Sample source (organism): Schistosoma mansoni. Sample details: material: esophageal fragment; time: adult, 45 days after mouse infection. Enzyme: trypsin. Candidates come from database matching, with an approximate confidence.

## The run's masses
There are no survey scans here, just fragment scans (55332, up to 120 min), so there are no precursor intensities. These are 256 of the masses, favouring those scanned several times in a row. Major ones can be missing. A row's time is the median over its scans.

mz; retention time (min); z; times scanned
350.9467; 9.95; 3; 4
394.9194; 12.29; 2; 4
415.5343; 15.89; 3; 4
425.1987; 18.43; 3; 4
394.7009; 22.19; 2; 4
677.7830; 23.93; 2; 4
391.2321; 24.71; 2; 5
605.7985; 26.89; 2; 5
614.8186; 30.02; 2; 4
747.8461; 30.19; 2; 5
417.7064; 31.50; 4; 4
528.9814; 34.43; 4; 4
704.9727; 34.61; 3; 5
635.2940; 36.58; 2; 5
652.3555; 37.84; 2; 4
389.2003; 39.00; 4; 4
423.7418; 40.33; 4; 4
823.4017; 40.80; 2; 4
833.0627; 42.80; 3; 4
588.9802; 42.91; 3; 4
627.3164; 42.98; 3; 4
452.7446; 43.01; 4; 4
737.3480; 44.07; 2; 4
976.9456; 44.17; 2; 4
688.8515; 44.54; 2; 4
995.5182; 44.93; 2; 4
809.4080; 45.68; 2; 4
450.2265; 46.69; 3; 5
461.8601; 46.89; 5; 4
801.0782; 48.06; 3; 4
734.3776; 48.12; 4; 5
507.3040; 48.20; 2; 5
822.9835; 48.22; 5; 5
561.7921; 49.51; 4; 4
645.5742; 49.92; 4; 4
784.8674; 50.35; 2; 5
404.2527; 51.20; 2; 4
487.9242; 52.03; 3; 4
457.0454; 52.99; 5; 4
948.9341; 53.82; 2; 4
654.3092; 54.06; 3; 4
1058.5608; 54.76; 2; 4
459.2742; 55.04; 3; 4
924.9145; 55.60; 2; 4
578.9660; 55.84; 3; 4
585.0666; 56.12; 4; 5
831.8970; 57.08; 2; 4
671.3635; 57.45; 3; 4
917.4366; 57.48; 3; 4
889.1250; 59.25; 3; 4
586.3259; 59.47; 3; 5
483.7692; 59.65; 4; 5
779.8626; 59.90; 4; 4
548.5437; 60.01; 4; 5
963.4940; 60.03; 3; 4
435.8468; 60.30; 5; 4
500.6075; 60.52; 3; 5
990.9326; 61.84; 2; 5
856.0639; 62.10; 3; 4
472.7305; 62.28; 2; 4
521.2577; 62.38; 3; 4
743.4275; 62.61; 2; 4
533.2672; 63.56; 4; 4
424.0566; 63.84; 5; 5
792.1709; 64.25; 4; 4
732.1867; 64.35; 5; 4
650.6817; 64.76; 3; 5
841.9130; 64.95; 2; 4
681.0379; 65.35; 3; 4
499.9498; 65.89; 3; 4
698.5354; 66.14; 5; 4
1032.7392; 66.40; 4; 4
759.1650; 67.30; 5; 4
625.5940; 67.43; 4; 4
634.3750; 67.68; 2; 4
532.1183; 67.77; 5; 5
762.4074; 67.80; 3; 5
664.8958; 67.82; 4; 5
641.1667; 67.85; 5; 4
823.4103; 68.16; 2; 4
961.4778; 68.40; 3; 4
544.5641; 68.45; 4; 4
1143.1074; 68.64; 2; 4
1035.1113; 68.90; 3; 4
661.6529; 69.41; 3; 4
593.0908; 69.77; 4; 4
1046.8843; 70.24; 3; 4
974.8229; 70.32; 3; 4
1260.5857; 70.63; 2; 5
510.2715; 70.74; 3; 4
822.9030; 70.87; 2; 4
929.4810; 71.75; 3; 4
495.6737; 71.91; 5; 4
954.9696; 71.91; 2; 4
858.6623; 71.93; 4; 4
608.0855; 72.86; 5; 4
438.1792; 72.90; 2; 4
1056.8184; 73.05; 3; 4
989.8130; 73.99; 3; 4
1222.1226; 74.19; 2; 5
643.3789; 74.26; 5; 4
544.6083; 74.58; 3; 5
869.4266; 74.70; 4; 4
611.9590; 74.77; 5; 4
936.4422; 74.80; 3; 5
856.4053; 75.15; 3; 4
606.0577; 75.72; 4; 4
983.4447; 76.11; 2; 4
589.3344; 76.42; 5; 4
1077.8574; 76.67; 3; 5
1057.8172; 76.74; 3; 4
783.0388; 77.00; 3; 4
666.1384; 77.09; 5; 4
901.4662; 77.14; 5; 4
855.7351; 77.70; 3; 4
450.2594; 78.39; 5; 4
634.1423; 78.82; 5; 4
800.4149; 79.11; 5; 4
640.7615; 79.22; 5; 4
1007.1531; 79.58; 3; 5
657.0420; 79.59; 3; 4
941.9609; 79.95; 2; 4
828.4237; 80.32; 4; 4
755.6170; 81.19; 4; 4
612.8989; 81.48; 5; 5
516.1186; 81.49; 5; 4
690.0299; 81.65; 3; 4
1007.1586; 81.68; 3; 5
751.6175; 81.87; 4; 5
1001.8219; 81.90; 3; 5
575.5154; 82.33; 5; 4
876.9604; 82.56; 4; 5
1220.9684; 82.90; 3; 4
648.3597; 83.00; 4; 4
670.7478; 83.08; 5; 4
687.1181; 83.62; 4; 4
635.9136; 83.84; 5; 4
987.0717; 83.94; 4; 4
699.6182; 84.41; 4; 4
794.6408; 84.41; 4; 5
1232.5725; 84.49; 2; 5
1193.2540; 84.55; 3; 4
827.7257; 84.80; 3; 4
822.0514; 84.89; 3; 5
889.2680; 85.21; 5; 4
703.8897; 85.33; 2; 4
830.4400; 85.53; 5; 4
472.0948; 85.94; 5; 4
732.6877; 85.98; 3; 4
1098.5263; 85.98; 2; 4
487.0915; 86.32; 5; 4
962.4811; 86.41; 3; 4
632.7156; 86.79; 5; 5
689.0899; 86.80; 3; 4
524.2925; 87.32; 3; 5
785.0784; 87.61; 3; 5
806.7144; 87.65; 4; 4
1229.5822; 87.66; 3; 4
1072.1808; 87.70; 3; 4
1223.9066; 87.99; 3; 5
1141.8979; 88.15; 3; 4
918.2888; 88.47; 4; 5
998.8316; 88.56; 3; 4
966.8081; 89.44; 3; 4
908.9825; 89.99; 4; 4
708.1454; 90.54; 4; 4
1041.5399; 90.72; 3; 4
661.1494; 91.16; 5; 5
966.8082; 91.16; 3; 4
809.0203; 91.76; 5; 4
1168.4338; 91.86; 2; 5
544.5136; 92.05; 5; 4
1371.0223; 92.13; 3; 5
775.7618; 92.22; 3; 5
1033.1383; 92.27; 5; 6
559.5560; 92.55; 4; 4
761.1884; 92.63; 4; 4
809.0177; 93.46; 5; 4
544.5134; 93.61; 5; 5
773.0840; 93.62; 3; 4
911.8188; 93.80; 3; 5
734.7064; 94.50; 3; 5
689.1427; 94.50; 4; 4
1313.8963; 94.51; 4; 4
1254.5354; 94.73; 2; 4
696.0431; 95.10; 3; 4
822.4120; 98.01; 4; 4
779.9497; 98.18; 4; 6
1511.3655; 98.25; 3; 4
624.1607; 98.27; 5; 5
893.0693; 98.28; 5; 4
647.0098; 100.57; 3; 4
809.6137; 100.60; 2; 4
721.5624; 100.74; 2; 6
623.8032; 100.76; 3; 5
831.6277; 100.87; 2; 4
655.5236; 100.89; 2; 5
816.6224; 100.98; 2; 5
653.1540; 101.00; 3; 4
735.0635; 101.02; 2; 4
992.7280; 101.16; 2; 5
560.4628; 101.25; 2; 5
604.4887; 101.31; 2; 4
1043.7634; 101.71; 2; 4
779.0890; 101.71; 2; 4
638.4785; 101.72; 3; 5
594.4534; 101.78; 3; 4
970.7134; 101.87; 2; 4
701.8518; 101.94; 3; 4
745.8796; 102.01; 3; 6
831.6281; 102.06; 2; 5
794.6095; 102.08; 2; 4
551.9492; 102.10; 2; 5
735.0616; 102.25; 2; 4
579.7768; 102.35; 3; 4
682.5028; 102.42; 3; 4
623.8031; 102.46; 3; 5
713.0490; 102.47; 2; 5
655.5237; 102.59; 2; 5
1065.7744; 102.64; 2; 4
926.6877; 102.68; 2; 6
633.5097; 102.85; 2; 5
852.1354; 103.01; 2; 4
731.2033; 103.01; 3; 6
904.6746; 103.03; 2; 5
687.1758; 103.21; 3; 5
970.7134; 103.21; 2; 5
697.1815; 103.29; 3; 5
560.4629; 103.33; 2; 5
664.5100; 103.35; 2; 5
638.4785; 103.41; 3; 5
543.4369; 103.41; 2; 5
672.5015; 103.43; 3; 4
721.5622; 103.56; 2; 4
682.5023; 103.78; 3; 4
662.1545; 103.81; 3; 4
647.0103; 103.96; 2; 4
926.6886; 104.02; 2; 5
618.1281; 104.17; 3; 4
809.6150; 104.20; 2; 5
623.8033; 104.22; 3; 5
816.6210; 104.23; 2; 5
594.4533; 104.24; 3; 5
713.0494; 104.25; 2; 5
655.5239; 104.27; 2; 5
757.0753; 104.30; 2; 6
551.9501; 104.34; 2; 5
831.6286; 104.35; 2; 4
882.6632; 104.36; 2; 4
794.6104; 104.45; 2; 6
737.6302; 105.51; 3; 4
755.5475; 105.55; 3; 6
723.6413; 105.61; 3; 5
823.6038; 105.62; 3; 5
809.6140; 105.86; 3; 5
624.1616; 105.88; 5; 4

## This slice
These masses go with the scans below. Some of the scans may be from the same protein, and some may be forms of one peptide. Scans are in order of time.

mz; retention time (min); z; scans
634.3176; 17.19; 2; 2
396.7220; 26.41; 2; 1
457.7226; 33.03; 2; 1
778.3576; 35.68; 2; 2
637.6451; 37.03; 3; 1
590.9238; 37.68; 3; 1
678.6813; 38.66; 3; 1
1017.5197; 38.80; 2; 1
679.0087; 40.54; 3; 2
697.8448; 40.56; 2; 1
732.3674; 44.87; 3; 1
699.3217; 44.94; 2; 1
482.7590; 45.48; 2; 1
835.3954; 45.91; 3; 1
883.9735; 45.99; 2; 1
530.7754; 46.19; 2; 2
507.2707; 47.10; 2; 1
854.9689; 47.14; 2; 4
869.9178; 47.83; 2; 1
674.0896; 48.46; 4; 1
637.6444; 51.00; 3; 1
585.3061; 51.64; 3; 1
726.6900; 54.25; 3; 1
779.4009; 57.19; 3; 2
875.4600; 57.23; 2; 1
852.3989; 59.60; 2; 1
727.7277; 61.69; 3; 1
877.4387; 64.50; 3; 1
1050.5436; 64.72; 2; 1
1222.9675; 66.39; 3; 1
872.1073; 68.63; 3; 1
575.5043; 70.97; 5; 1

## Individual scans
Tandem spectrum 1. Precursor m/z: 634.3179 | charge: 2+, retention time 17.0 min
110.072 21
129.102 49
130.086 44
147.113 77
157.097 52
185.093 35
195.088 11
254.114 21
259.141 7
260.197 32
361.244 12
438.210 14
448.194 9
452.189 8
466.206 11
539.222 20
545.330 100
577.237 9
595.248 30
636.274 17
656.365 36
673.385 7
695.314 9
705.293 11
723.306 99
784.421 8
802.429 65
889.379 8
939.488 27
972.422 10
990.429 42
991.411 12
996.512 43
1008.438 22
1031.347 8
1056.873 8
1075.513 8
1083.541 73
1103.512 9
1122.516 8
Identified fragments: y1 = 147.11, y2 = 260.20, y3 = 361.24, y5 = 545.33, y6 = 673.39, y7 = 802.43, y8 = 939.49, y9 = 996.51, y10 = 1083.54, b2 = 185.09, b5 = 466.21, b6 = 595.25, b7 = 723.31, b10 = 1008.44, y1-H2O = 129.10, y1-NH3 = 130.09, y6-NH3 = 656.37, y7-H2O = 784.42, b3-H2O = 254.11, b5-H2O = 448.19, b6-H2O = 577.24, b7-H2O = 705.29, b9-H2O = 889.38, b10-H2O = 990.43, b10-NH3 = 991.41, b11-H2O = 1103.51, a2 = 157.10, a5 = 438.21, a7 = 695.31, int GH = 195.09, int GHEQ = 452.19, int PSGHEQ = 636.27, imm(H) = 110.07
ID: SPSGHEQPSTLK
Match confidence: firm
Competing matches: none
Protein: Filamin (A0A3Q0KB95)

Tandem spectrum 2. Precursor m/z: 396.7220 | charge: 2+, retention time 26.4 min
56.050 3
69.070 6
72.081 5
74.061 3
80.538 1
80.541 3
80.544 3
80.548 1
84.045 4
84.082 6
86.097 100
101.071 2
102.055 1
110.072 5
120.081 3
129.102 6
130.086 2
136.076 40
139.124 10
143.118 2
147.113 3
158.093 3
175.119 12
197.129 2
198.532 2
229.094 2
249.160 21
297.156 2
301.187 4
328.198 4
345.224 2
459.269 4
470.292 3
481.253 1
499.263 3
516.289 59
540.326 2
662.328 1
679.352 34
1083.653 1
Identified fragments: y1 = 175.12, y3 = 345.22, y4 = 459.27, y5 = 516.29, y6 = 679.35, y1-NH3 = 158.09, y3-NH3 = 328.20, y5-NH3 = 499.26, y6-NH3 = 662.33, a2 = 249.16, int GNG = 229.09, imm(L/I) = 86.10, imm(Y) = 136.08
ID: IYGNGLR
Match confidence: firm
Competing matches: none
Protein: Filamin (A0A3Q0KB95)

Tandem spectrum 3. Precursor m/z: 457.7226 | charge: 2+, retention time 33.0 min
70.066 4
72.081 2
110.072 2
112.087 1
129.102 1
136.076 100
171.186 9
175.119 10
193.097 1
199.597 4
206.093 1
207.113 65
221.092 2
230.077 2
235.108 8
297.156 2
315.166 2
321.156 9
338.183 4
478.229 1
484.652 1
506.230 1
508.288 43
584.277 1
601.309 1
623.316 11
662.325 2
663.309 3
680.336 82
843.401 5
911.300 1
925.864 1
Identified fragments: y1 = 175.12, y2 = 338.18, y4 = 508.29, y5 = 623.32, y6 = 680.34, y7 = 843.40, b2 = 235.11, y2-NH3 = 321.16, y6-H2O = 662.33, y6-NH3 = 663.31, a2 = 207.11, int YG-CO = 193.10, int YG = 221.09, int GDG = 230.08, imm(R-NH3) = 112.09, imm(Y) = 136.08
ID: AYGDGLYR
Match confidence: firm
Competing matches: none
Protein: Filamin (A0A3Q0KB95)

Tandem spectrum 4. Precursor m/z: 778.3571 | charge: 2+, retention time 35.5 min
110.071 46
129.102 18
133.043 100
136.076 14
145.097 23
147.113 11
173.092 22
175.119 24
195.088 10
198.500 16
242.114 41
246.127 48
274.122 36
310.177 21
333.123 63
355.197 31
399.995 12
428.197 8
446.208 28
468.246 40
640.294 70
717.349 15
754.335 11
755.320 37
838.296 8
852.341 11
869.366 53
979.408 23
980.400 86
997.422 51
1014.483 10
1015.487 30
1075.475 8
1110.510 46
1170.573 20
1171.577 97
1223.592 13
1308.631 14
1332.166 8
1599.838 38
Identified fragments: y1 = 147.11, y2 = 310.18, y4 = 468.25, y6 = 640.29, y7 = 755.32, y8 = 869.37, y9 = 997.42, y10 = 1110.51, y11 = 1223.59, b2 = 173.09, b3 = 333.12, b4 = 446.21, y1-H2O = 129.10, y8-NH3 = 852.34, y9-H2O = 979.41, y9-NH3 = 980.40, b4-H2O = 428.20, a2 = 145.10, int C(cam)L-CO = 246.13, int C(cam)L = 274.12, imm(C(cam)) = 133.04, imm(Y) = 136.08
ID: TAC(cam)LIQNN(deam)GDGTYK
Match confidence: firm
Competing matches: none
Protein: Filamin (A0A3Q0KB95)

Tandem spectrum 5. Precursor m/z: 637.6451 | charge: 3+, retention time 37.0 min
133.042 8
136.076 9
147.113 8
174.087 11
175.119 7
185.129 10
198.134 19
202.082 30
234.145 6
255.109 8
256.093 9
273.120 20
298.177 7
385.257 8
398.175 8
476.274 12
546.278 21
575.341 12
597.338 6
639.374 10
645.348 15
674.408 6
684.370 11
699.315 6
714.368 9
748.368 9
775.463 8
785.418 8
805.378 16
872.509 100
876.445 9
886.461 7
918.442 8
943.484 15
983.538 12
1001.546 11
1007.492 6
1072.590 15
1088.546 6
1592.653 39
Identified fragments: y1 = 175.12, y3 = 385.26, y6 = 748.37, y9 = 1007.49, b4 = 546.28, b5 = 645.35, b6 = 805.38, y5-CH4SO = 597.34, y6-CH4SO = 684.37, y7-CH4SO = 785.42, y8-CH4SO = 886.46, y9-CH4SO = 943.48, y10-H2O = 1088.55, imm(C(cam)) = 133.04
ID: RFNQVC(cam)VGTTSEM(ox)PLR
Match confidence: good
Competing matches: none
Protein: Filamin (A0A3Q0KB95)
Further peaks fit a co-eluting peptide: NSAEPTVVELSK, charge 2, m/z 637.34; its peaks: y1 = 147.11, b2 = 202.08, y2 = 234.15, b3 = 273.12, y4 = 476.27, y5 = 575.34, y6 = 674.41, y8 = 872.51, y9 = 1001.55, y10 = 1072.59

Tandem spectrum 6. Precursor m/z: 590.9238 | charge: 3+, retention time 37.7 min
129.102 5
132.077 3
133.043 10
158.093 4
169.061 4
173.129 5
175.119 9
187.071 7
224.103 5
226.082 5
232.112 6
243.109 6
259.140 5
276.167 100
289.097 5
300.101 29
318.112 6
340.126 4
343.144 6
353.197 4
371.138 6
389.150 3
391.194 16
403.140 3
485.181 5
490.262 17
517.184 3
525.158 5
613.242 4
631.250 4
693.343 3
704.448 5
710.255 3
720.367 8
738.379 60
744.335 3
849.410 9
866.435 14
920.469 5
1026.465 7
Identified fragments: y1 = 175.12, y2 = 276.17, y3 = 391.19, y4 = 490.26, y6 = 738.38, y7 = 866.44, y8 = 1026.47, b2 = 187.07, b3 = 318.11, b4 = 389.15, b6 = 631.25, y1-NH3 = 158.09, y2-NH3 = 259.14, y6-H2O = 720.37, y7-NH3 = 849.41, b2-H2O = 169.06, b3-H2O = 300.10, b4-H2O = 371.14, b5-H2O = 485.18, b6-H2O = 613.24, int NQ = 243.11, int C(cam)Q = 289.10, int QNC(cam) = 403.14, int NQNC(cam) = 517.18, imm(C(cam)) = 133.04
ID: EGMANQNC(cam)QFTVDTR
Match confidence: firm
Competing matches: none
Protein: Filamin (A0A3Q0KB95)

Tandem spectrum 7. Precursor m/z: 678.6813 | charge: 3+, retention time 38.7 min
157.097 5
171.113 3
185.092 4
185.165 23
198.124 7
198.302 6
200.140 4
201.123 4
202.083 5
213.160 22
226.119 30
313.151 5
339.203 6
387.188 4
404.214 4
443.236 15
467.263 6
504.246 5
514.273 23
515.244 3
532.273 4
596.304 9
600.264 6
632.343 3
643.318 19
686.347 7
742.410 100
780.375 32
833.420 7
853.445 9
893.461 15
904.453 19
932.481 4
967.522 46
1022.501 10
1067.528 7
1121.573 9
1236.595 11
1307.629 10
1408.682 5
Identified fragments: y4 = 443.24, y5 = 514.27, y6 = 643.32, y7 = 780.38, y8 = 893.46, y9 = 1022.50, y10 = 1121.57, y11 = 1236.60, y12 = 1307.63, y13 = 1408.68, b2 = 213.16, a2 = 185.17, int PSGA = 313.15, int TADV = 387.19
ID: IVTPSGATADVEIHEAPNGR
Match confidence: firm
Competing matches: none
Protein: Filamin (A0A3Q0KB95)

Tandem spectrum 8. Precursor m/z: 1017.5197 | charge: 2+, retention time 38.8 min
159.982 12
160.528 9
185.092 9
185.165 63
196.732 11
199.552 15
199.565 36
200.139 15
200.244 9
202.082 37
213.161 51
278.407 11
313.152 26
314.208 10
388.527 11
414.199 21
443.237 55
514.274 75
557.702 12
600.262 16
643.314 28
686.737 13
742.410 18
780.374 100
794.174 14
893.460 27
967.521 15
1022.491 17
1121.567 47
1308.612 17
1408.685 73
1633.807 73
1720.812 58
Same neutral mass as scan 7, at another charge and at about the same time. Shared peaks include that scan's b2, y4, y5, y6, y7, y8, y10 and y13.
Identified fragments: y4 = 443.24, y5 = 514.27, y6 = 643.31, y7 = 780.37, y8 = 893.46, y10 = 1121.57, y13 = 1408.69, y17 = 1720.81, b2 = 213.16, b3 = 314.21, a2 = 185.17, int PS = 185.09, int PSGA = 313.15, int PSGAT = 414.20
ID: IVTPSGATADVEIHEAPNGR
Match confidence: firm
Competing matches: none
Protein: Filamin (A0A3Q0KB95)

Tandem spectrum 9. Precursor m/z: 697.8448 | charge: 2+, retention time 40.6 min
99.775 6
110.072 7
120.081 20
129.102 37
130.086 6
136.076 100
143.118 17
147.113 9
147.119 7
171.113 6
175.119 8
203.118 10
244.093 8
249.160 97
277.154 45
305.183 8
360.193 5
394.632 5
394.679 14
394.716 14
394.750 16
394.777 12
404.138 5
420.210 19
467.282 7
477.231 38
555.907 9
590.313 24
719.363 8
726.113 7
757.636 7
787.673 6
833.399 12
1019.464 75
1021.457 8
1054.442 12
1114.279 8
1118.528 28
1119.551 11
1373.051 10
Identified fragments: y1 = 147.11, y3 = 305.18, y4 = 420.21, y5 = 477.23, y6 = 590.31, y7 = 719.36, y8 = 833.40, y10 = 1019.46, y11 = 1118.53, b2 = 277.15, y1-H2O = 129.10, y1-NH3 = 130.09, a2 = 249.16, int IG-CO = 143.12, int IG = 171.11, int EN = 244.09, imm(Y) = 136.08
ID: IYVGENEIGN(deam)ASK
Match confidence: firm
Competing matches: none
Protein: Filamin (A0A3Q0KB95)

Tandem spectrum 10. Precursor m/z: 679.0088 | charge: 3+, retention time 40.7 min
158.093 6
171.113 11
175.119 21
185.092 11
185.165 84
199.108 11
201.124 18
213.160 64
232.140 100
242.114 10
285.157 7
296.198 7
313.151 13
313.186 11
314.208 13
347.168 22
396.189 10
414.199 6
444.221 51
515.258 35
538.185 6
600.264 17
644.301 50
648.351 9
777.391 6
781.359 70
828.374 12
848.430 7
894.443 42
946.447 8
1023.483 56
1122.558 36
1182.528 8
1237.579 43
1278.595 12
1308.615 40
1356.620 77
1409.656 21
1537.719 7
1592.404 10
Relative to scan 8, the neutral mass is about 0.98 Da heavier. Shared peaks include that scan's b2 and b3. Shifted by that mass: that scan's y4 to 444.22, y5 to 515.26, y6 to 644.30, y7 to 781.36, y8 to 894.44.
Identified fragments: y1 = 175.12, y2 = 232.14, y3 = 347.17, y4 = 444.22, y5 = 515.26, y6 = 644.30, y7 = 781.36, y8 = 894.44, y9 = 1023.48, y10 = 1122.56, y11 = 1237.58, y12 = 1308.62, y13 = 1409.66, y15 = 1537.72, b2 = 213.16, b3 = 314.21, y1-NH3 = 158.09, b3-H2O = 296.20, a2 = 185.17, int TP-CO = 171.11, int PS = 185.09, int TP = 199.11, int VT = 201.12, int PSG = 242.11, int PSGA = 313.15, int PSGAT = 414.20
ID: IVTPSGATADVEIHEAPN(deam)GR
Match confidence: firm
Competing matches: none
Protein: Filamin (A0A3Q0KB95)

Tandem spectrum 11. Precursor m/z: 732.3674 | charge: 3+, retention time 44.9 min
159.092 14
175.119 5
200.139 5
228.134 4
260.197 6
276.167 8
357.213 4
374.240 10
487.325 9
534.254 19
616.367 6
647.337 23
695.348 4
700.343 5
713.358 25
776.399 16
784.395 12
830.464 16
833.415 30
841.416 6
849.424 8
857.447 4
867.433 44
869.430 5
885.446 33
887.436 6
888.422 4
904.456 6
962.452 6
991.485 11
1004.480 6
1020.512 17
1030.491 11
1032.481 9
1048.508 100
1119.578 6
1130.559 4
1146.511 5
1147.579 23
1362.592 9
Identified fragments: y2 = 260.20, y3 = 374.24, y4 = 487.33, y5 = 616.37, y6 = 776.40, y7 = 904.46, y8 = 991.49, b6 = 713.36, b7 = 784.40, b8 = 885.45, b9 = 1048.51, b10 = 1147.58, y3-NH3 = 357.21, y7-NH3 = 887.44, b6-H2O = 695.35, b8-H2O = 867.43, b9-H2O = 1030.49, b10-NH3 = 1130.56, a8 = 857.45, a9 = 1020.51, a10 = 1119.58, int LN-CO = 200.14, int LN = 228.13
ID: QRELADATYVGSQC(cam)ELNLK
Match confidence: firm
Competing matches: none
Protein: Filamin (A0A3Q0KB95)

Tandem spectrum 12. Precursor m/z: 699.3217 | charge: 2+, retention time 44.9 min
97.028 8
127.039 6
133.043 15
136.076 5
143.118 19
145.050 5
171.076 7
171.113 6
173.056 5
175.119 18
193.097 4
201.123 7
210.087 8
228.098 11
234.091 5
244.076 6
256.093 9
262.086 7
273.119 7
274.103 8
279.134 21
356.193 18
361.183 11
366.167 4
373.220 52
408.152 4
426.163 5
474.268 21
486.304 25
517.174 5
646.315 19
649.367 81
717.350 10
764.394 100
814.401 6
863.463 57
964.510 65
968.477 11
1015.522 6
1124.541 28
Identified fragments: y1 = 175.12, y3 = 373.22, y4 = 486.30, y5 = 649.37, y6 = 764.39, y7 = 863.46, y8 = 964.51, y9 = 1124.54, b2 = 173.06, b3 = 274.10, y3-NH3 = 356.19, b3-H2O = 256.09, b5-H2O = 517.17, int TV = 201.12, int TC(cam)-CO = 234.09, int TC(cam)-H2O = 244.08, int TC(cam) = 262.09, imm(C(cam)) = 133.04, imm(Y) = 136.08
ID: DGTC(cam)TVDYLPTR
Match confidence: firm
Competing matches: none
Protein: Filamin (A0A3Q0KB95)

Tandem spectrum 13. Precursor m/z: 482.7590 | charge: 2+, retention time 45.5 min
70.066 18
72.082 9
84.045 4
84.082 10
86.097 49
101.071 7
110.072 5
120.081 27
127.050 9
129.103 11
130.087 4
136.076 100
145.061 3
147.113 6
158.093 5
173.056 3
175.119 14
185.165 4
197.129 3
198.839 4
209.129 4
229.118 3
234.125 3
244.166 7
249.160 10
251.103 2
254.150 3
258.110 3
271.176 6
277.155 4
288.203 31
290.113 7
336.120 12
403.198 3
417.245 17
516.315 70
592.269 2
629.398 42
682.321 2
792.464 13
Identified fragments: y1 = 175.12, y2 = 288.20, y3 = 417.25, y4 = 516.32, y5 = 629.40, y6 = 792.46, b2 = 173.06, b3 = 336.12, y1-NH3 = 158.09, y2-NH3 = 271.18, a2 = 145.06, int VE = 229.12, int YL-CO = 249.16, int YL = 277.16, imm(V) = 72.08, imm(E-H2O) = 84.05, imm(L/I) = 86.10, imm(Y) = 136.08
ID: GDYLVEIR
Match confidence: firm
Competing matches: none
Protein: Filamin (A0A3Q0KB95)

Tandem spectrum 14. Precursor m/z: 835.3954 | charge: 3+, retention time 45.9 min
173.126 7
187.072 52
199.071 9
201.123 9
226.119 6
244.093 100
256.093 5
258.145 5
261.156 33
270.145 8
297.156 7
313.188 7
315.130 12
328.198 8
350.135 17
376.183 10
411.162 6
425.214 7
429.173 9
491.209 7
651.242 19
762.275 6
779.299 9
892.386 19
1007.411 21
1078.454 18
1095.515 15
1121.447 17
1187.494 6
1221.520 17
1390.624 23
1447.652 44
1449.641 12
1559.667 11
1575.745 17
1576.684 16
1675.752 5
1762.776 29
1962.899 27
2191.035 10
Identified fragments: y2 = 261.16, y3 = 376.18, y4 = 491.21, y5 = 651.24, y6 = 779.30, y7 = 892.39, y8 = 1007.41, y9 = 1078.45, y12 = 1390.62, y13 = 1447.65, y14 = 1576.68, y15 = 1675.75, y16 = 1762.78, y18 = 1962.90, y21 2+ = 1095.52, b2 = 187.07, b3 = 244.09, b4 = 315.13, b6 = 429.17, y6-NH3 = 762.28, y14-NH3 = 1559.67, b6-H2O = 411.16, int LS = 201.12, int GLS = 258.15, int PSK = 313.19
ID: DAGAGGLSLSVEGPSKADIQC(cam)DDNK
Match confidence: firm
Competing matches: none
Protein: Filamin (A0A3Q0KB95)

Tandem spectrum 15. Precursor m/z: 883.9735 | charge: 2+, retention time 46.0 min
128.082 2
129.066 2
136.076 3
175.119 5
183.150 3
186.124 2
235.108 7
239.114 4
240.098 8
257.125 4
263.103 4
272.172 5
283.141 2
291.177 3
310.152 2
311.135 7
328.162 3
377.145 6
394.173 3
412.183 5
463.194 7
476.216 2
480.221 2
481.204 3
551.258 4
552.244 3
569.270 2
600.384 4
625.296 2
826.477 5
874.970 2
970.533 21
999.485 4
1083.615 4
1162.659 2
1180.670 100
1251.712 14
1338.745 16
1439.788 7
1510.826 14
Identified fragments: y1 = 175.12, y6 = 600.38, y8 = 826.48, y10 = 970.53, y11 = 1083.62, y12 = 1180.67, y13 = 1251.71, y14 = 1338.75, y15 = 1439.79, y16 = 1510.83, b2 = 257.13, b3 = 328.16, y12-H2O = 1162.66, b2-H2O = 239.11, b2-NH3 = 240.10, b3-H2O = 310.15, b3-NH3 = 311.14, b4-NH3 = 412.18, b6-H2O = 569.27, prec-H2O 2+ = 874.97
ID: QQATSAPISGPEAAALVR
Match confidence: firm
Competing matches: none
Protein: Filamin (A0A3Q0KB95)

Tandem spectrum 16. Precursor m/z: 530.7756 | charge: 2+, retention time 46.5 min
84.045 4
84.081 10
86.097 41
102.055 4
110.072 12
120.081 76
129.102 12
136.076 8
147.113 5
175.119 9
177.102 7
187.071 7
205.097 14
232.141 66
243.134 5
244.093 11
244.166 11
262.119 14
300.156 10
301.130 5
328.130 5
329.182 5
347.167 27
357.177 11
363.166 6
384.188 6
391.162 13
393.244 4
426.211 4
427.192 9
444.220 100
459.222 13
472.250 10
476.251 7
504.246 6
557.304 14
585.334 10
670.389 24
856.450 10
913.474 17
Identified fragments: y1 = 175.12, y2 = 232.14, y3 = 347.17, y4 = 444.22, y5 = 557.30, y6 = 670.39, y8 = 856.45, y9 = 913.47, b2 = 205.10, b3 = 262.12, b4 = 391.16, b5 = 504.25, y4-H2O = 426.21, y4-NH3 = 427.19, a2 = 177.10, a4 = 363.17, a5 = 476.25, int GE = 187.07, int EL = 243.13, int GGE = 244.09, int GEL = 300.16, int GGEL = 357.18, imm(E-H2O) = 84.05, imm(L/I) = 86.10, imm(E) = 102.06, imm(F) = 120.08
ID: FGGELIPN(deam)GR
Match confidence: firm
Competing matches: none
Protein: Filamin (A0A3Q0KB95)

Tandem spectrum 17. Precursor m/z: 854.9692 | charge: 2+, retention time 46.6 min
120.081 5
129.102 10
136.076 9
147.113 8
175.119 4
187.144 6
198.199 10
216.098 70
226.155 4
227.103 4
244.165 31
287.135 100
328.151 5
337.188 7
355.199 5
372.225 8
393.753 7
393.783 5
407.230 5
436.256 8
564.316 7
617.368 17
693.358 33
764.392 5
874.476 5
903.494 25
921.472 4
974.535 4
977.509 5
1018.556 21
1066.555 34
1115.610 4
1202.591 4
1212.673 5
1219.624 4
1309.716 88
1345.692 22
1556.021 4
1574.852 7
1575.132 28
Identified fragments: y1 = 147.11, y2 = 244.17, y3 = 407.23, y5 = 617.37, y7 = 874.48, y10 = 1115.61, y11 = 1212.67, y12 = 1309.72, b2 = 216.10, b3 = 287.14, y1-H2O = 129.10, y2-H2O = 226.16, int EP = 227.10, int PPAA = 337.19, int PPAAV = 436.26, int PPAAVQ = 564.32, imm(Y) = 136.08
ID: TNAIPPAAVQEPIYPK
Match confidence: firm
Competing matches: none
Protein: Filamin (A0A3Q0KB95)

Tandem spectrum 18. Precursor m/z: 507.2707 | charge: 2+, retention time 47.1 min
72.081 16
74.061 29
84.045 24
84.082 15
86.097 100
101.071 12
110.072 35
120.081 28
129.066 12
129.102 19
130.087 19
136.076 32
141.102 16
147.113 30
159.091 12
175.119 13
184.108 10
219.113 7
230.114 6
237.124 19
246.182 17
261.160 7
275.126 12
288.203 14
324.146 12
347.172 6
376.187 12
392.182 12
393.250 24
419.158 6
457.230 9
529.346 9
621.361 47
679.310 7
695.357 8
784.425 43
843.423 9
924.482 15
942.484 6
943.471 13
Identified fragments: y1 = 147.11, y2 = 246.18, y3 = 393.25, y5 = 621.36, y6 = 784.43, b2 = 129.07, b3 = 230.11, y1-H2O = 129.10, y1-NH3 = 130.09, y8-H2O = 924.48, a2 = 101.07, int IF = 261.16, int DIF = 376.19, int YDI = 392.18, imm(V) = 72.08, imm(T) = 74.06, imm(K-NH3) = 84.08, imm(L/I) = 86.10, imm(F) = 120.08, imm(Y) = 136.08
ID: AGTYDIFVK
Match confidence: firm
Competing matches: none
Protein: Filamin (A0A3Q0KB95)

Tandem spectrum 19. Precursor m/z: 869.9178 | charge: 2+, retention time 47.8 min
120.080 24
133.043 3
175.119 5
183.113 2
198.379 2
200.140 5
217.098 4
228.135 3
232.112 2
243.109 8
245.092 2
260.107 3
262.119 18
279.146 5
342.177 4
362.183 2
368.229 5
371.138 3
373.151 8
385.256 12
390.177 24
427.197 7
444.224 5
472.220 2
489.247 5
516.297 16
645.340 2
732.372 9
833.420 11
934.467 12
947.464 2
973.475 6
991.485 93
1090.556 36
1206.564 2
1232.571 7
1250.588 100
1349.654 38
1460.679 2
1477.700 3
Identified fragments: y1 = 175.12, y3 = 385.26, y4 = 516.30, y5 = 645.34, y6 = 732.37, y7 = 833.42, y8 = 934.47, y9 = 991.49, y10 = 1090.56, y11 = 1250.59, y12 = 1349.65, b2 = 262.12, b3 = 390.18, b4 = 489.25, y3-NH3 = 368.23, y9-H2O = 973.48, y11-H2O = 1232.57, y13-NH3 = 1460.68, b2-NH3 = 245.09, b3-NH3 = 373.15, b4-NH3 = 472.22, a3 = 362.18, int QV-CO = 200.14, int QV = 228.14, int VC(cam)-CO = 232.11, int NQ = 243.11, int VC(cam) = 260.11, int NQV = 342.18, imm(F) = 120.08, imm(C(cam)) = 133.04
ID: FNQVC(cam)VGTTSEMPLR
Match confidence: firm
Competing matches: none
Protein: Filamin (A0A3Q0KB95)

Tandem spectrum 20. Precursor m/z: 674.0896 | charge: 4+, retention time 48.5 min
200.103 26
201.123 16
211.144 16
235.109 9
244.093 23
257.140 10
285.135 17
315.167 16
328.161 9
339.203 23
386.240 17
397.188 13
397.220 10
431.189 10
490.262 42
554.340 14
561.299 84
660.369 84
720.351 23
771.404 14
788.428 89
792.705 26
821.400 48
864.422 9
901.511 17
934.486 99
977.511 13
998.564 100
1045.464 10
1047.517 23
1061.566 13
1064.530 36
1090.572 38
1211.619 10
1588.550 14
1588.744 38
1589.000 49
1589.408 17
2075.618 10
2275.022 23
Identified fragments: y4 = 490.26, y5 = 561.30, y6 = 660.37, y7 = 788.43, y8 = 901.51, y9 = 998.56, b2 = 200.10, b3 = 328.16, y7-NH3 = 771.40, int TV = 201.12, int PI = 211.14, int AGD = 244.09, int HF-CO = 257.14, int HF = 285.14, int PIQ = 339.20
ID: AQQPAHFTVDASQAGDAPIQVATVDR
Match confidence: good
Competing matches: none
Protein: Filamin (A0A3Q0KB95)

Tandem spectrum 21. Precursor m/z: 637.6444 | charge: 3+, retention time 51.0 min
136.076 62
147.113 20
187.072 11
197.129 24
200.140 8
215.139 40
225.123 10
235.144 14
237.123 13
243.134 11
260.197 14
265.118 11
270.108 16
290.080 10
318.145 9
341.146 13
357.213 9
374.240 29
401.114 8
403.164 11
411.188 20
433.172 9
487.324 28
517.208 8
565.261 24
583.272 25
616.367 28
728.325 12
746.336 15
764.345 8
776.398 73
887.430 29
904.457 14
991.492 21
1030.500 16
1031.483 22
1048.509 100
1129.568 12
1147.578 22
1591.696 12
Relative to scan 11, this peptide measures about 284.17 Da lighter. Recurring here: that scan's y2, y3, y4, y5, y6, y7 and y8. Moved by the same mass: that scan's b9 to 764.35 (b7 here).
Identified fragments: y1 = 147.11, y2 = 260.20, y3 = 374.24, y4 = 487.32, y5 = 616.37, y6 = 776.40, y7 = 904.46, y8 = 991.49, y9 = 1048.51, y10 = 1147.58, b2 = 243.13, b7 = 764.35, y3-NH3 = 357.21, y7-NH3 = 887.43, y9-H2O = 1030.50, y9-NH3 = 1031.48, y10-H2O = 1129.57, b2-H2O = 225.12, b4-H2O = 411.19, b6-H2O = 583.27, b7-H2O = 746.34, a2 = 215.14, int AD = 187.07, int TY-CO = 237.12, int TY = 265.12, int C(cam)E = 290.08, int C(cam)EL = 403.16, int C(cam)ELN = 517.21, imm(Y) = 136.08
ID: ELADATYVGSQC(cam)ELNLK
Match confidence: firm
Competing matches: none
Protein: Filamin (A0A3Q0KB95)

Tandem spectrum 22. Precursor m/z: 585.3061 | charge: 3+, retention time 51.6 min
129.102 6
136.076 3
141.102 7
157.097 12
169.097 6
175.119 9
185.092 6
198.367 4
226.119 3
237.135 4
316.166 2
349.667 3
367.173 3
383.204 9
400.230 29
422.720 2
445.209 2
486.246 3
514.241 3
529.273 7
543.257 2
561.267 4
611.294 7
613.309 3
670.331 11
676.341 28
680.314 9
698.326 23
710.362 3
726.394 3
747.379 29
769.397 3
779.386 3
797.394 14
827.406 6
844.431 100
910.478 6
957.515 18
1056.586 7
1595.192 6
Identified fragments: y1 = 175.12, y3 = 400.23, y4 = 529.27, y5 = 676.34, y6 = 747.38, y7 = 844.43, y7 2+ = 422.72, y8 = 957.52, y9 = 1056.59, b2 = 185.09, b5 = 561.27, b6 = 698.33, b6 2+ = 349.67, b7 = 797.39, b8 = 910.48, y3-NH3 = 383.20, y7-NH3 = 827.41, b5-H2O = 543.26, b6-H2O = 680.31, b7-H2O = 779.39, a2 = 157.10, a6 = 670.33, a7 = 769.40, int PA-CO = 141.10, int PA = 169.10, int PQ = 226.12, int HV = 237.14, int PAF = 316.17, int TQH = 367.17, int PAFE = 445.21, int FTQH = 514.24, int PFTQH = 611.29, int PFTQHV = 710.36
ID: SPFTQHVLPAFEPQR
Match confidence: firm
Competing matches: none
Protein: Filamin (A0A3Q0KB95)

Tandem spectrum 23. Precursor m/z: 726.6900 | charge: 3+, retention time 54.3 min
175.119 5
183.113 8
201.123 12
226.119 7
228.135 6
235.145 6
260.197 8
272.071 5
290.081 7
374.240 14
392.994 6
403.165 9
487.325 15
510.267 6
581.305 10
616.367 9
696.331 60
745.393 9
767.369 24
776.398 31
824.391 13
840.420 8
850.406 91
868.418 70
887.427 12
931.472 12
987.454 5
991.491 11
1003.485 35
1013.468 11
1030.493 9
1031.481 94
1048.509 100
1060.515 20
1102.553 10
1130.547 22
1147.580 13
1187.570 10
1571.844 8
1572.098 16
Compared with scan 11, the neutral mass is about 17.03 Da lighter. Recurring here: scan 11's y2, y3, y4, y5, y6 and y8. Moved by the same mass: that scan's b6 to 696.33, b7 to 767.37, b8 to 868.42, b9 to 1031.48, b10 to 1130.55.
Identified fragments: y2 = 260.20, y3 = 374.24, y4 = 487.33, y5 = 616.37, y6 = 776.40, y8 = 991.49, y9 = 1048.51, y10 = 1147.58, b4 = 510.27, b5 = 581.31, b6 = 696.33, b7 = 767.37, b8 = 868.42, b9 = 1031.48, b10 = 1130.55, b11 = 1187.57, y7-NH3 = 887.43, y9-H2O = 1030.49, b8-H2O = 850.41, b9-H2O = 1013.47, a8 = 840.42, a9 = 1003.49, a10 = 1102.55, int LN = 228.14, int C(cam)E-H2O = 272.07, int C(cam)E = 290.08, int C(cam)EL = 403.17
ID: (pyro)-QRELADATYVGSQC(cam)ELNLK
Match confidence: firm
Competing matches: none
Protein: Filamin (A0A3Q0KB95)

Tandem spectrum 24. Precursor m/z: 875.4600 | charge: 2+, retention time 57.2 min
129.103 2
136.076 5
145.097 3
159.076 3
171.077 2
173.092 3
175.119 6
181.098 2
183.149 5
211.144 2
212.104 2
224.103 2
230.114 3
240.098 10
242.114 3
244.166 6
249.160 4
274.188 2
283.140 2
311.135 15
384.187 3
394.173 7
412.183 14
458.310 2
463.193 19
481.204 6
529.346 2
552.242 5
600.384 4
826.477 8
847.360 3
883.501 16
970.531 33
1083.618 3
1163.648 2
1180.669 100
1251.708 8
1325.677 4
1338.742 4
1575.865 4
Relative to scan 15, this peptide measures about 17.03 Da lighter. Shared peaks include that scan's y1, y6, y8, y10, y11, y12, y13 and y14. Moved by the same mass: scan 15's b2 to 240.10, b3 to 311.14.
Identified fragments: y1 = 175.12, y2 = 274.19, y4 = 458.31, y5 = 529.35, y6 = 600.38, y8 = 826.48, y9 = 883.50, y10 = 970.53, y11 = 1083.62, y12 = 1180.67, y13 = 1251.71, y14 = 1338.74, b2 = 240.10, b3 = 311.14, b4 = 412.18, y12-NH3 = 1163.65, b4-H2O = 394.17, b5-H2O = 481.20, b6-H2O = 552.24, a2 = 212.10, a3 = 283.14, a4 = 384.19, int AT-CO = 145.10, int SA = 159.08, int AT = 173.09, int PI-CO = 183.15, int PI = 211.14, int SGP-H2O = 224.10, int SGP = 242.11
ID: (pyro)-QQATSAPISGPEAAALVR
Match confidence: firm
Competing matches: none
Protein: Filamin (A0A3Q0KB95)

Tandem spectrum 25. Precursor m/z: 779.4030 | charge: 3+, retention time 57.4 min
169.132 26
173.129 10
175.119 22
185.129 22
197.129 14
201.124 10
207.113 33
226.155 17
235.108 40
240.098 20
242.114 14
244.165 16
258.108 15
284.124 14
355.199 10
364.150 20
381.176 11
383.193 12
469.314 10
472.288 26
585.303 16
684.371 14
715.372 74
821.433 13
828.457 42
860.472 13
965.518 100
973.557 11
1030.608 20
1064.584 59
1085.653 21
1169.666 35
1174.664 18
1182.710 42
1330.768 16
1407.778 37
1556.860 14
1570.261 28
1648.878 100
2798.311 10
Identified fragments: y1 = 175.12, y4 = 472.29, y7 = 715.37, y8 = 828.46, y9 = 965.52, y10 = 1064.58, y13 = 1407.78, y16 = 1648.88, b2 = 235.11, b3 = 364.15, a2 = 207.11, int PV-CO = 169.13, int SL-CO = 173.13, int PV = 197.13, int SL = 201.12, int EQ-H2O = 240.10, int PGS = 242.11, int EQ = 258.11, int GEP = 284.12, int PGSPFV = 585.30
ID: YAEQPVPGSPFVVHIGGEPSLR
Match confidence: good
Competing matches: none
Protein: Filamin (A0A3Q0KB95)

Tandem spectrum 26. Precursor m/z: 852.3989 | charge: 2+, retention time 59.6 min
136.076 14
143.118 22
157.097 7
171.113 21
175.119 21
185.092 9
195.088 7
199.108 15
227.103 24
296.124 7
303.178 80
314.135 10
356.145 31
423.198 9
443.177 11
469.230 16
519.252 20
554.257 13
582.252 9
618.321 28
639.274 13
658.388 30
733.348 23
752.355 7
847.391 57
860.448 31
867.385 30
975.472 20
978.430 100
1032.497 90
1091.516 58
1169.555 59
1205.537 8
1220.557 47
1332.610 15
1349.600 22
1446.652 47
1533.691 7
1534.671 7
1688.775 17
Identified fragments: y1 = 175.12, y2 = 303.18, y4 = 519.25, y5 = 618.32, y6 = 733.35, y7 = 847.39, y8 = 978.43, y9 = 1091.52, y10 = 1220.56, y11 = 1349.60, y12 = 1446.65, y13 = 1533.69, b2 = 171.11, a2 = 143.12, int SP-CO = 157.10, int SP = 185.09, int PE-CO = 199.11, int PE = 227.10, int SPE-H2O = 296.12, int SPE = 314.14, int PEE = 356.15, int SPEE = 443.18, int PEEL = 469.23
ID: AVSPEELMNDVTDQR
Match confidence: firm
Competing matches: none
Protein: Filamin (A0A3Q0KB95)

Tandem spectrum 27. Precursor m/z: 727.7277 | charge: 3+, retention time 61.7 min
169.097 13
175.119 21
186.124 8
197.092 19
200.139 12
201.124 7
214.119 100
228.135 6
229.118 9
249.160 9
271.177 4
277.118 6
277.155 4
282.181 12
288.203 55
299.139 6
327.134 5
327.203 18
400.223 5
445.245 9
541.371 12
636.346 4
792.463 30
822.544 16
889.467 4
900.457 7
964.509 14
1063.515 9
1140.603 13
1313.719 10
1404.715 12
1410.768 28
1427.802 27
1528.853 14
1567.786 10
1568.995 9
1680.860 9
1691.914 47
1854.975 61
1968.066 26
Relative to scan 13, this peptide measures about 1216.66 Da heavier. Shared peaks include that scan's y1, y2 and y6.
Identified fragments: y1 = 175.12, y2 = 288.20, y6 = 792.46, y8 = 964.51, y12 = 1427.80, y13 = 1528.85, y14 = 1691.91, y15 = 1854.98, y16 = 1968.07, b2 = 214.12, b3 = 327.20, y2-NH3 = 271.18, y3-NH3 = 400.22, y7-H2O 2+ = 445.25, y11-NH3 = 1313.72, y12-NH3 = 1410.77, b2-NH3 = 197.09, a2 = 186.12, int NI-CO = 200.14, int VE-CO = 201.12, int NI = 228.14, int VE = 229.12, int IY-CO = 249.16, int IY = 277.16, int YY-CO = 299.14, int YY = 327.13, int PPIRGD = 636.35
ID: VNIYYTPPIRGDYLVEIR
Match confidence: firm
Competing matches: none
Protein: Filamin (A0A3Q0KB95)

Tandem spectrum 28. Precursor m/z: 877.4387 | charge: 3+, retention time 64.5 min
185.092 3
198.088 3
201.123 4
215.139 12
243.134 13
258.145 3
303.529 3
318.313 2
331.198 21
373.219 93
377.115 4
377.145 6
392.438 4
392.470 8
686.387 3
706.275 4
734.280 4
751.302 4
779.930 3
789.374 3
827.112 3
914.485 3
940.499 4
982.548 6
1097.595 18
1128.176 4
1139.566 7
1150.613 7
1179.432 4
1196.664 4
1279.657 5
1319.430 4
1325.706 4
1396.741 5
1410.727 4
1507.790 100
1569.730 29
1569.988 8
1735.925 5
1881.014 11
Identified fragments: y3 = 373.22, y6 = 686.39, y17 2+ = 940.50, b3 = 377.15, b6 = 751.30, y10-NH3 = 1150.61, b6-NH3 = 734.28, int NDM(ox) = 377.12
ID: FNDM(ox)NIPGSPFQVPIRDVVDPTR
Match confidence: tentative
Competing matches: none
Protein: Filamin (A0A3Q0KB95), if the peptide is right

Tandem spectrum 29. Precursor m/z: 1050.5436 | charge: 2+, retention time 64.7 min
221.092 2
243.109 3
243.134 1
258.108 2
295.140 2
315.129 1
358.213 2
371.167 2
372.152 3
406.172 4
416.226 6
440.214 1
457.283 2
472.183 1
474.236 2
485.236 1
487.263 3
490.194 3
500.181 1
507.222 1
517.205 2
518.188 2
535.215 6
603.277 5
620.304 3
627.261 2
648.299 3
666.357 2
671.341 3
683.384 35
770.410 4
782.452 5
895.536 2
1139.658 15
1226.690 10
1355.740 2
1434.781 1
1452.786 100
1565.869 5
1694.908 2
Identified fragments: y4 = 416.23, y5 = 487.26, y7 = 683.38, y8 = 782.45, y9 = 895.54, y11 = 1139.66, y12 = 1226.69, y13 = 1355.74, y14 = 1452.79, y15 = 1565.87, y16 = 1694.91, b2 = 221.09, b4 = 406.17, b5 = 535.22, b6 = 648.30, y7-NH3 = 666.36, y14-H2O = 1434.78, b5-H2O = 517.21, b5-NH3 = 518.19, a5 = 507.22, a6 = 620.30, int GGQ = 243.11, int EI = 243.13, int QE = 258.11, int GQE = 315.13, int PFL = 358.21, int GGQE = 372.15, int PFLV = 457.28, int PESPFL = 671.34
ID: YGGQEIPESPFLVPVAPSGR
Match confidence: firm
Competing matches: none
Protein: Filamin (A0A3Q0KB95)

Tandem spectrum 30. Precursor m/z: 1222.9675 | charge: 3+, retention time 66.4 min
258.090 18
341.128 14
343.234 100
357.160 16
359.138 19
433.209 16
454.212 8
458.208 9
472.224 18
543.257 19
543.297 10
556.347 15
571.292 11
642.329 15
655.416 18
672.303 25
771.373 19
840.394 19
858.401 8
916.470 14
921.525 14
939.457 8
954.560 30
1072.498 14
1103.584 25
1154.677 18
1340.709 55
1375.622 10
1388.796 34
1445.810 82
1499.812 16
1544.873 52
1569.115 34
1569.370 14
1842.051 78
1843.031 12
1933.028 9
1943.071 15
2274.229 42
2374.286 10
Identified fragments: y3 = 343.23, y6 = 556.35, y7 = 655.42, y10 = 954.56, y12 = 1154.68, y14 = 1388.80, y15 = 1445.81, y16 = 1544.87, y19 = 1842.05, y19 2+ = 921.53, y23 = 2274.23, b3 = 357.16, b4 = 458.21, b5 = 571.29, b6 = 642.33, b7 = 771.37, b8 = 858.40, b10 = 1072.50, b8-H2O = 840.39, b9-H2O = 939.46, b13-H2O = 1375.62, a5 = 543.30, int PC(cam) = 258.09, int PC(cam)T-H2O = 341.13, int PC(cam)T = 359.14, int TPSF = 433.21, int PC(cam)TL = 472.22, int PC(cam)TLA = 543.26, int PC(cam)TLAE = 672.30
ID: VPC(cam)TLAESVDGYTPSFTPTVVGPHTVAVEVGGVPVK
Match confidence: firm
Competing matches: none
Protein: Filamin (A0A3Q0KB95)

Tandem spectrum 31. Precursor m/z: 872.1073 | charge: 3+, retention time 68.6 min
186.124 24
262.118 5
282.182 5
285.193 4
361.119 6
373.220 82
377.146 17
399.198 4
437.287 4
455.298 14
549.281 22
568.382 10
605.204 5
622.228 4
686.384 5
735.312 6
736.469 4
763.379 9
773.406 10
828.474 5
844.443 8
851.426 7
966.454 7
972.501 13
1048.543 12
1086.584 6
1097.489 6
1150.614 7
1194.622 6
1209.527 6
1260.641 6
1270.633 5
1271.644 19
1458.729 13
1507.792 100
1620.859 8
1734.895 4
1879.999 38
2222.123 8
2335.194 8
Identified fragments: y3 = 373.22, y6 = 686.38, y17 = 1880.00, b2 = 262.12, b3 = 377.15, b5 = 622.23, b6 = 735.31, y10-NH3 = 1150.61, y21-H2O = 2335.19, b5-NH3 = 605.20, int NDM = 361.12
ID: FNDMNIPGSPFQVPIRDVVDPTR
Match confidence: good
Competing matches: none
Protein: Filamin (A0A3Q0KB95)

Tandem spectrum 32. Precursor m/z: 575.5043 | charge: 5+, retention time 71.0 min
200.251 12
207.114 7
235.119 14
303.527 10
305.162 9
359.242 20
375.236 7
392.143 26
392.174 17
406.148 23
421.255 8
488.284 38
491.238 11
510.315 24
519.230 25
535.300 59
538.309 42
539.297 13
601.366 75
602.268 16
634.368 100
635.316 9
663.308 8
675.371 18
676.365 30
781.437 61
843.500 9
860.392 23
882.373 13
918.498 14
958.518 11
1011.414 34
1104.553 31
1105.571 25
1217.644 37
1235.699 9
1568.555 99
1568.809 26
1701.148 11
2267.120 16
Identified fragments: y3 = 421.26, y4 = 535.30, y5 = 634.37, y6 = 781.44, y7 = 918.50, y9 = 1104.55, y10 = 1217.64, b5 = 538.31, b6 = 675.37, y2-NH3 = 305.16, a5 = 510.32, int PHEIGE = 663.31
ID: RLPNGHLGISFTPHEIGEHFVNVFR
Match confidence: good
Competing matches: none
Protein: Filamin (A0A3Q0KB95)

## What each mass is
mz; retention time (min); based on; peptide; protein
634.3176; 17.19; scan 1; SPSGHEQPSTLK; Filamin (A0A3Q0KB95)
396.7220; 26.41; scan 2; IYGNGLR; Filamin (A0A3Q0KB95)
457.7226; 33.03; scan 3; AYGDGLYR; Filamin (A0A3Q0KB95)
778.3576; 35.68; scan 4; TAC(cam)LIQNN(deam)GDGTYK; Filamin (A0A3Q0KB95)
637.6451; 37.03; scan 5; RFNQVC(cam)VGTTSEM(ox)PLR; Filamin (A0A3Q0KB95)
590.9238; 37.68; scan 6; EGMANQNC(cam)QFTVDTR; Filamin (A0A3Q0KB95)
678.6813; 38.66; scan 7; IVTPSGATADVEIHEAPNGR; Filamin (A0A3Q0KB95)
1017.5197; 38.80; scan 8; IVTPSGATADVEIHEAPNGR; Filamin (A0A3Q0KB95)
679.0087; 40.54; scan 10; IVTPSGATADVEIHEAPN(deam)GR; Filamin (A0A3Q0KB95)
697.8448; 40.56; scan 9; IYVGENEIGN(deam)ASK; Filamin (A0A3Q0KB95)
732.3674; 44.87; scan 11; QRELADATYVGSQC(cam)ELNLK; Filamin (A0A3Q0KB95)
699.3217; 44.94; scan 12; DGTC(cam)TVDYLPTR; Filamin (A0A3Q0KB95)
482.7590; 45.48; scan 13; GDYLVEIR; Filamin (A0A3Q0KB95)
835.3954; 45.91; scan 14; DAGAGGLSLSVEGPSKADIQC(cam)DDNK; Filamin (A0A3Q0KB95)
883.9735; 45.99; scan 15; QQATSAPISGPEAAALVR; Filamin (A0A3Q0KB95)
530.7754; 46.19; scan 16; FGGELIPN(deam)GR; Filamin (A0A3Q0KB95)
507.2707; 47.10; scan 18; AGTYDIFVK; Filamin (A0A3Q0KB95)
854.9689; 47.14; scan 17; TNAIPPAAVQEPIYPK; Filamin (A0A3Q0KB95)
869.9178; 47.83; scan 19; FNQVC(cam)VGTTSEMPLR; Filamin (A0A3Q0KB95)
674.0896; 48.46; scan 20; AQQPAHFTVDASQAGDAPIQVATVDR; Filamin (A0A3Q0KB95)
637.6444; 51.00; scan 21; ELADATYVGSQC(cam)ELNLK; Filamin (A0A3Q0KB95)
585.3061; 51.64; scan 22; SPFTQHVLPAFEPQR; Filamin (A0A3Q0KB95)
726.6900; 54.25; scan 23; (pyro)-QRELADATYVGSQC(cam)ELNLK; Filamin (A0A3Q0KB95)
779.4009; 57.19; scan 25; YAEQPVPGSPFVVHIGGEPSLR; Filamin (A0A3Q0KB95)
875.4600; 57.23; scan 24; (pyro)-QQATSAPISGPEAAALVR; Filamin (A0A3Q0KB95)
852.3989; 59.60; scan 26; AVSPEELMNDVTDQR; Filamin (A0A3Q0KB95)
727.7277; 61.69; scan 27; VNIYYTPPIRGDYLVEIR; Filamin (A0A3Q0KB95)
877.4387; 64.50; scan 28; FNDM(ox)NIPGSPFQVPIRDVVDPTR (uncertain); Filamin (A0A3Q0KB95), if the peptide is right
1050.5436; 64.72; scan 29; YGGQEIPESPFLVPVAPSGR; Filamin (A0A3Q0KB95)
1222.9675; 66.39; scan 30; VPC(cam)TLAESVDGYTPSFTPTVVGPHTVAVEVGGVPVK; Filamin (A0A3Q0KB95)
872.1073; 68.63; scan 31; FNDMNIPGSPFQVPIRDVVDPTR; Filamin (A0A3Q0KB95)
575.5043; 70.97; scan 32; RLPNGHLGISFTPHEIGEHFVNVFR; Filamin (A0A3Q0KB95)

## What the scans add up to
- Scans 1, 2, 3, 4, 5, 6, 7, 8, 9, 10, 11, 12, 13, 14, 15, 16, 17, 18, 19, 20, 21, 22, 23, 24, 25, 26, 27, 29, 30, 31 and 32: 27 peptides of Filamin (A0A3Q0KB95). These scans cover residues 938-973, 979-994, 999-1024, 1159-1172, 1261-1304, 1319-1344, 1389-1403, 1481-1500, 1538-1585, 1590-1604, 1729-1753, 1795-1810, 1825-1861, 1873-1885, 1888-1909, 1956-1977 and 1985-2003 of its 2483 residues. Scan 28 may belong here too.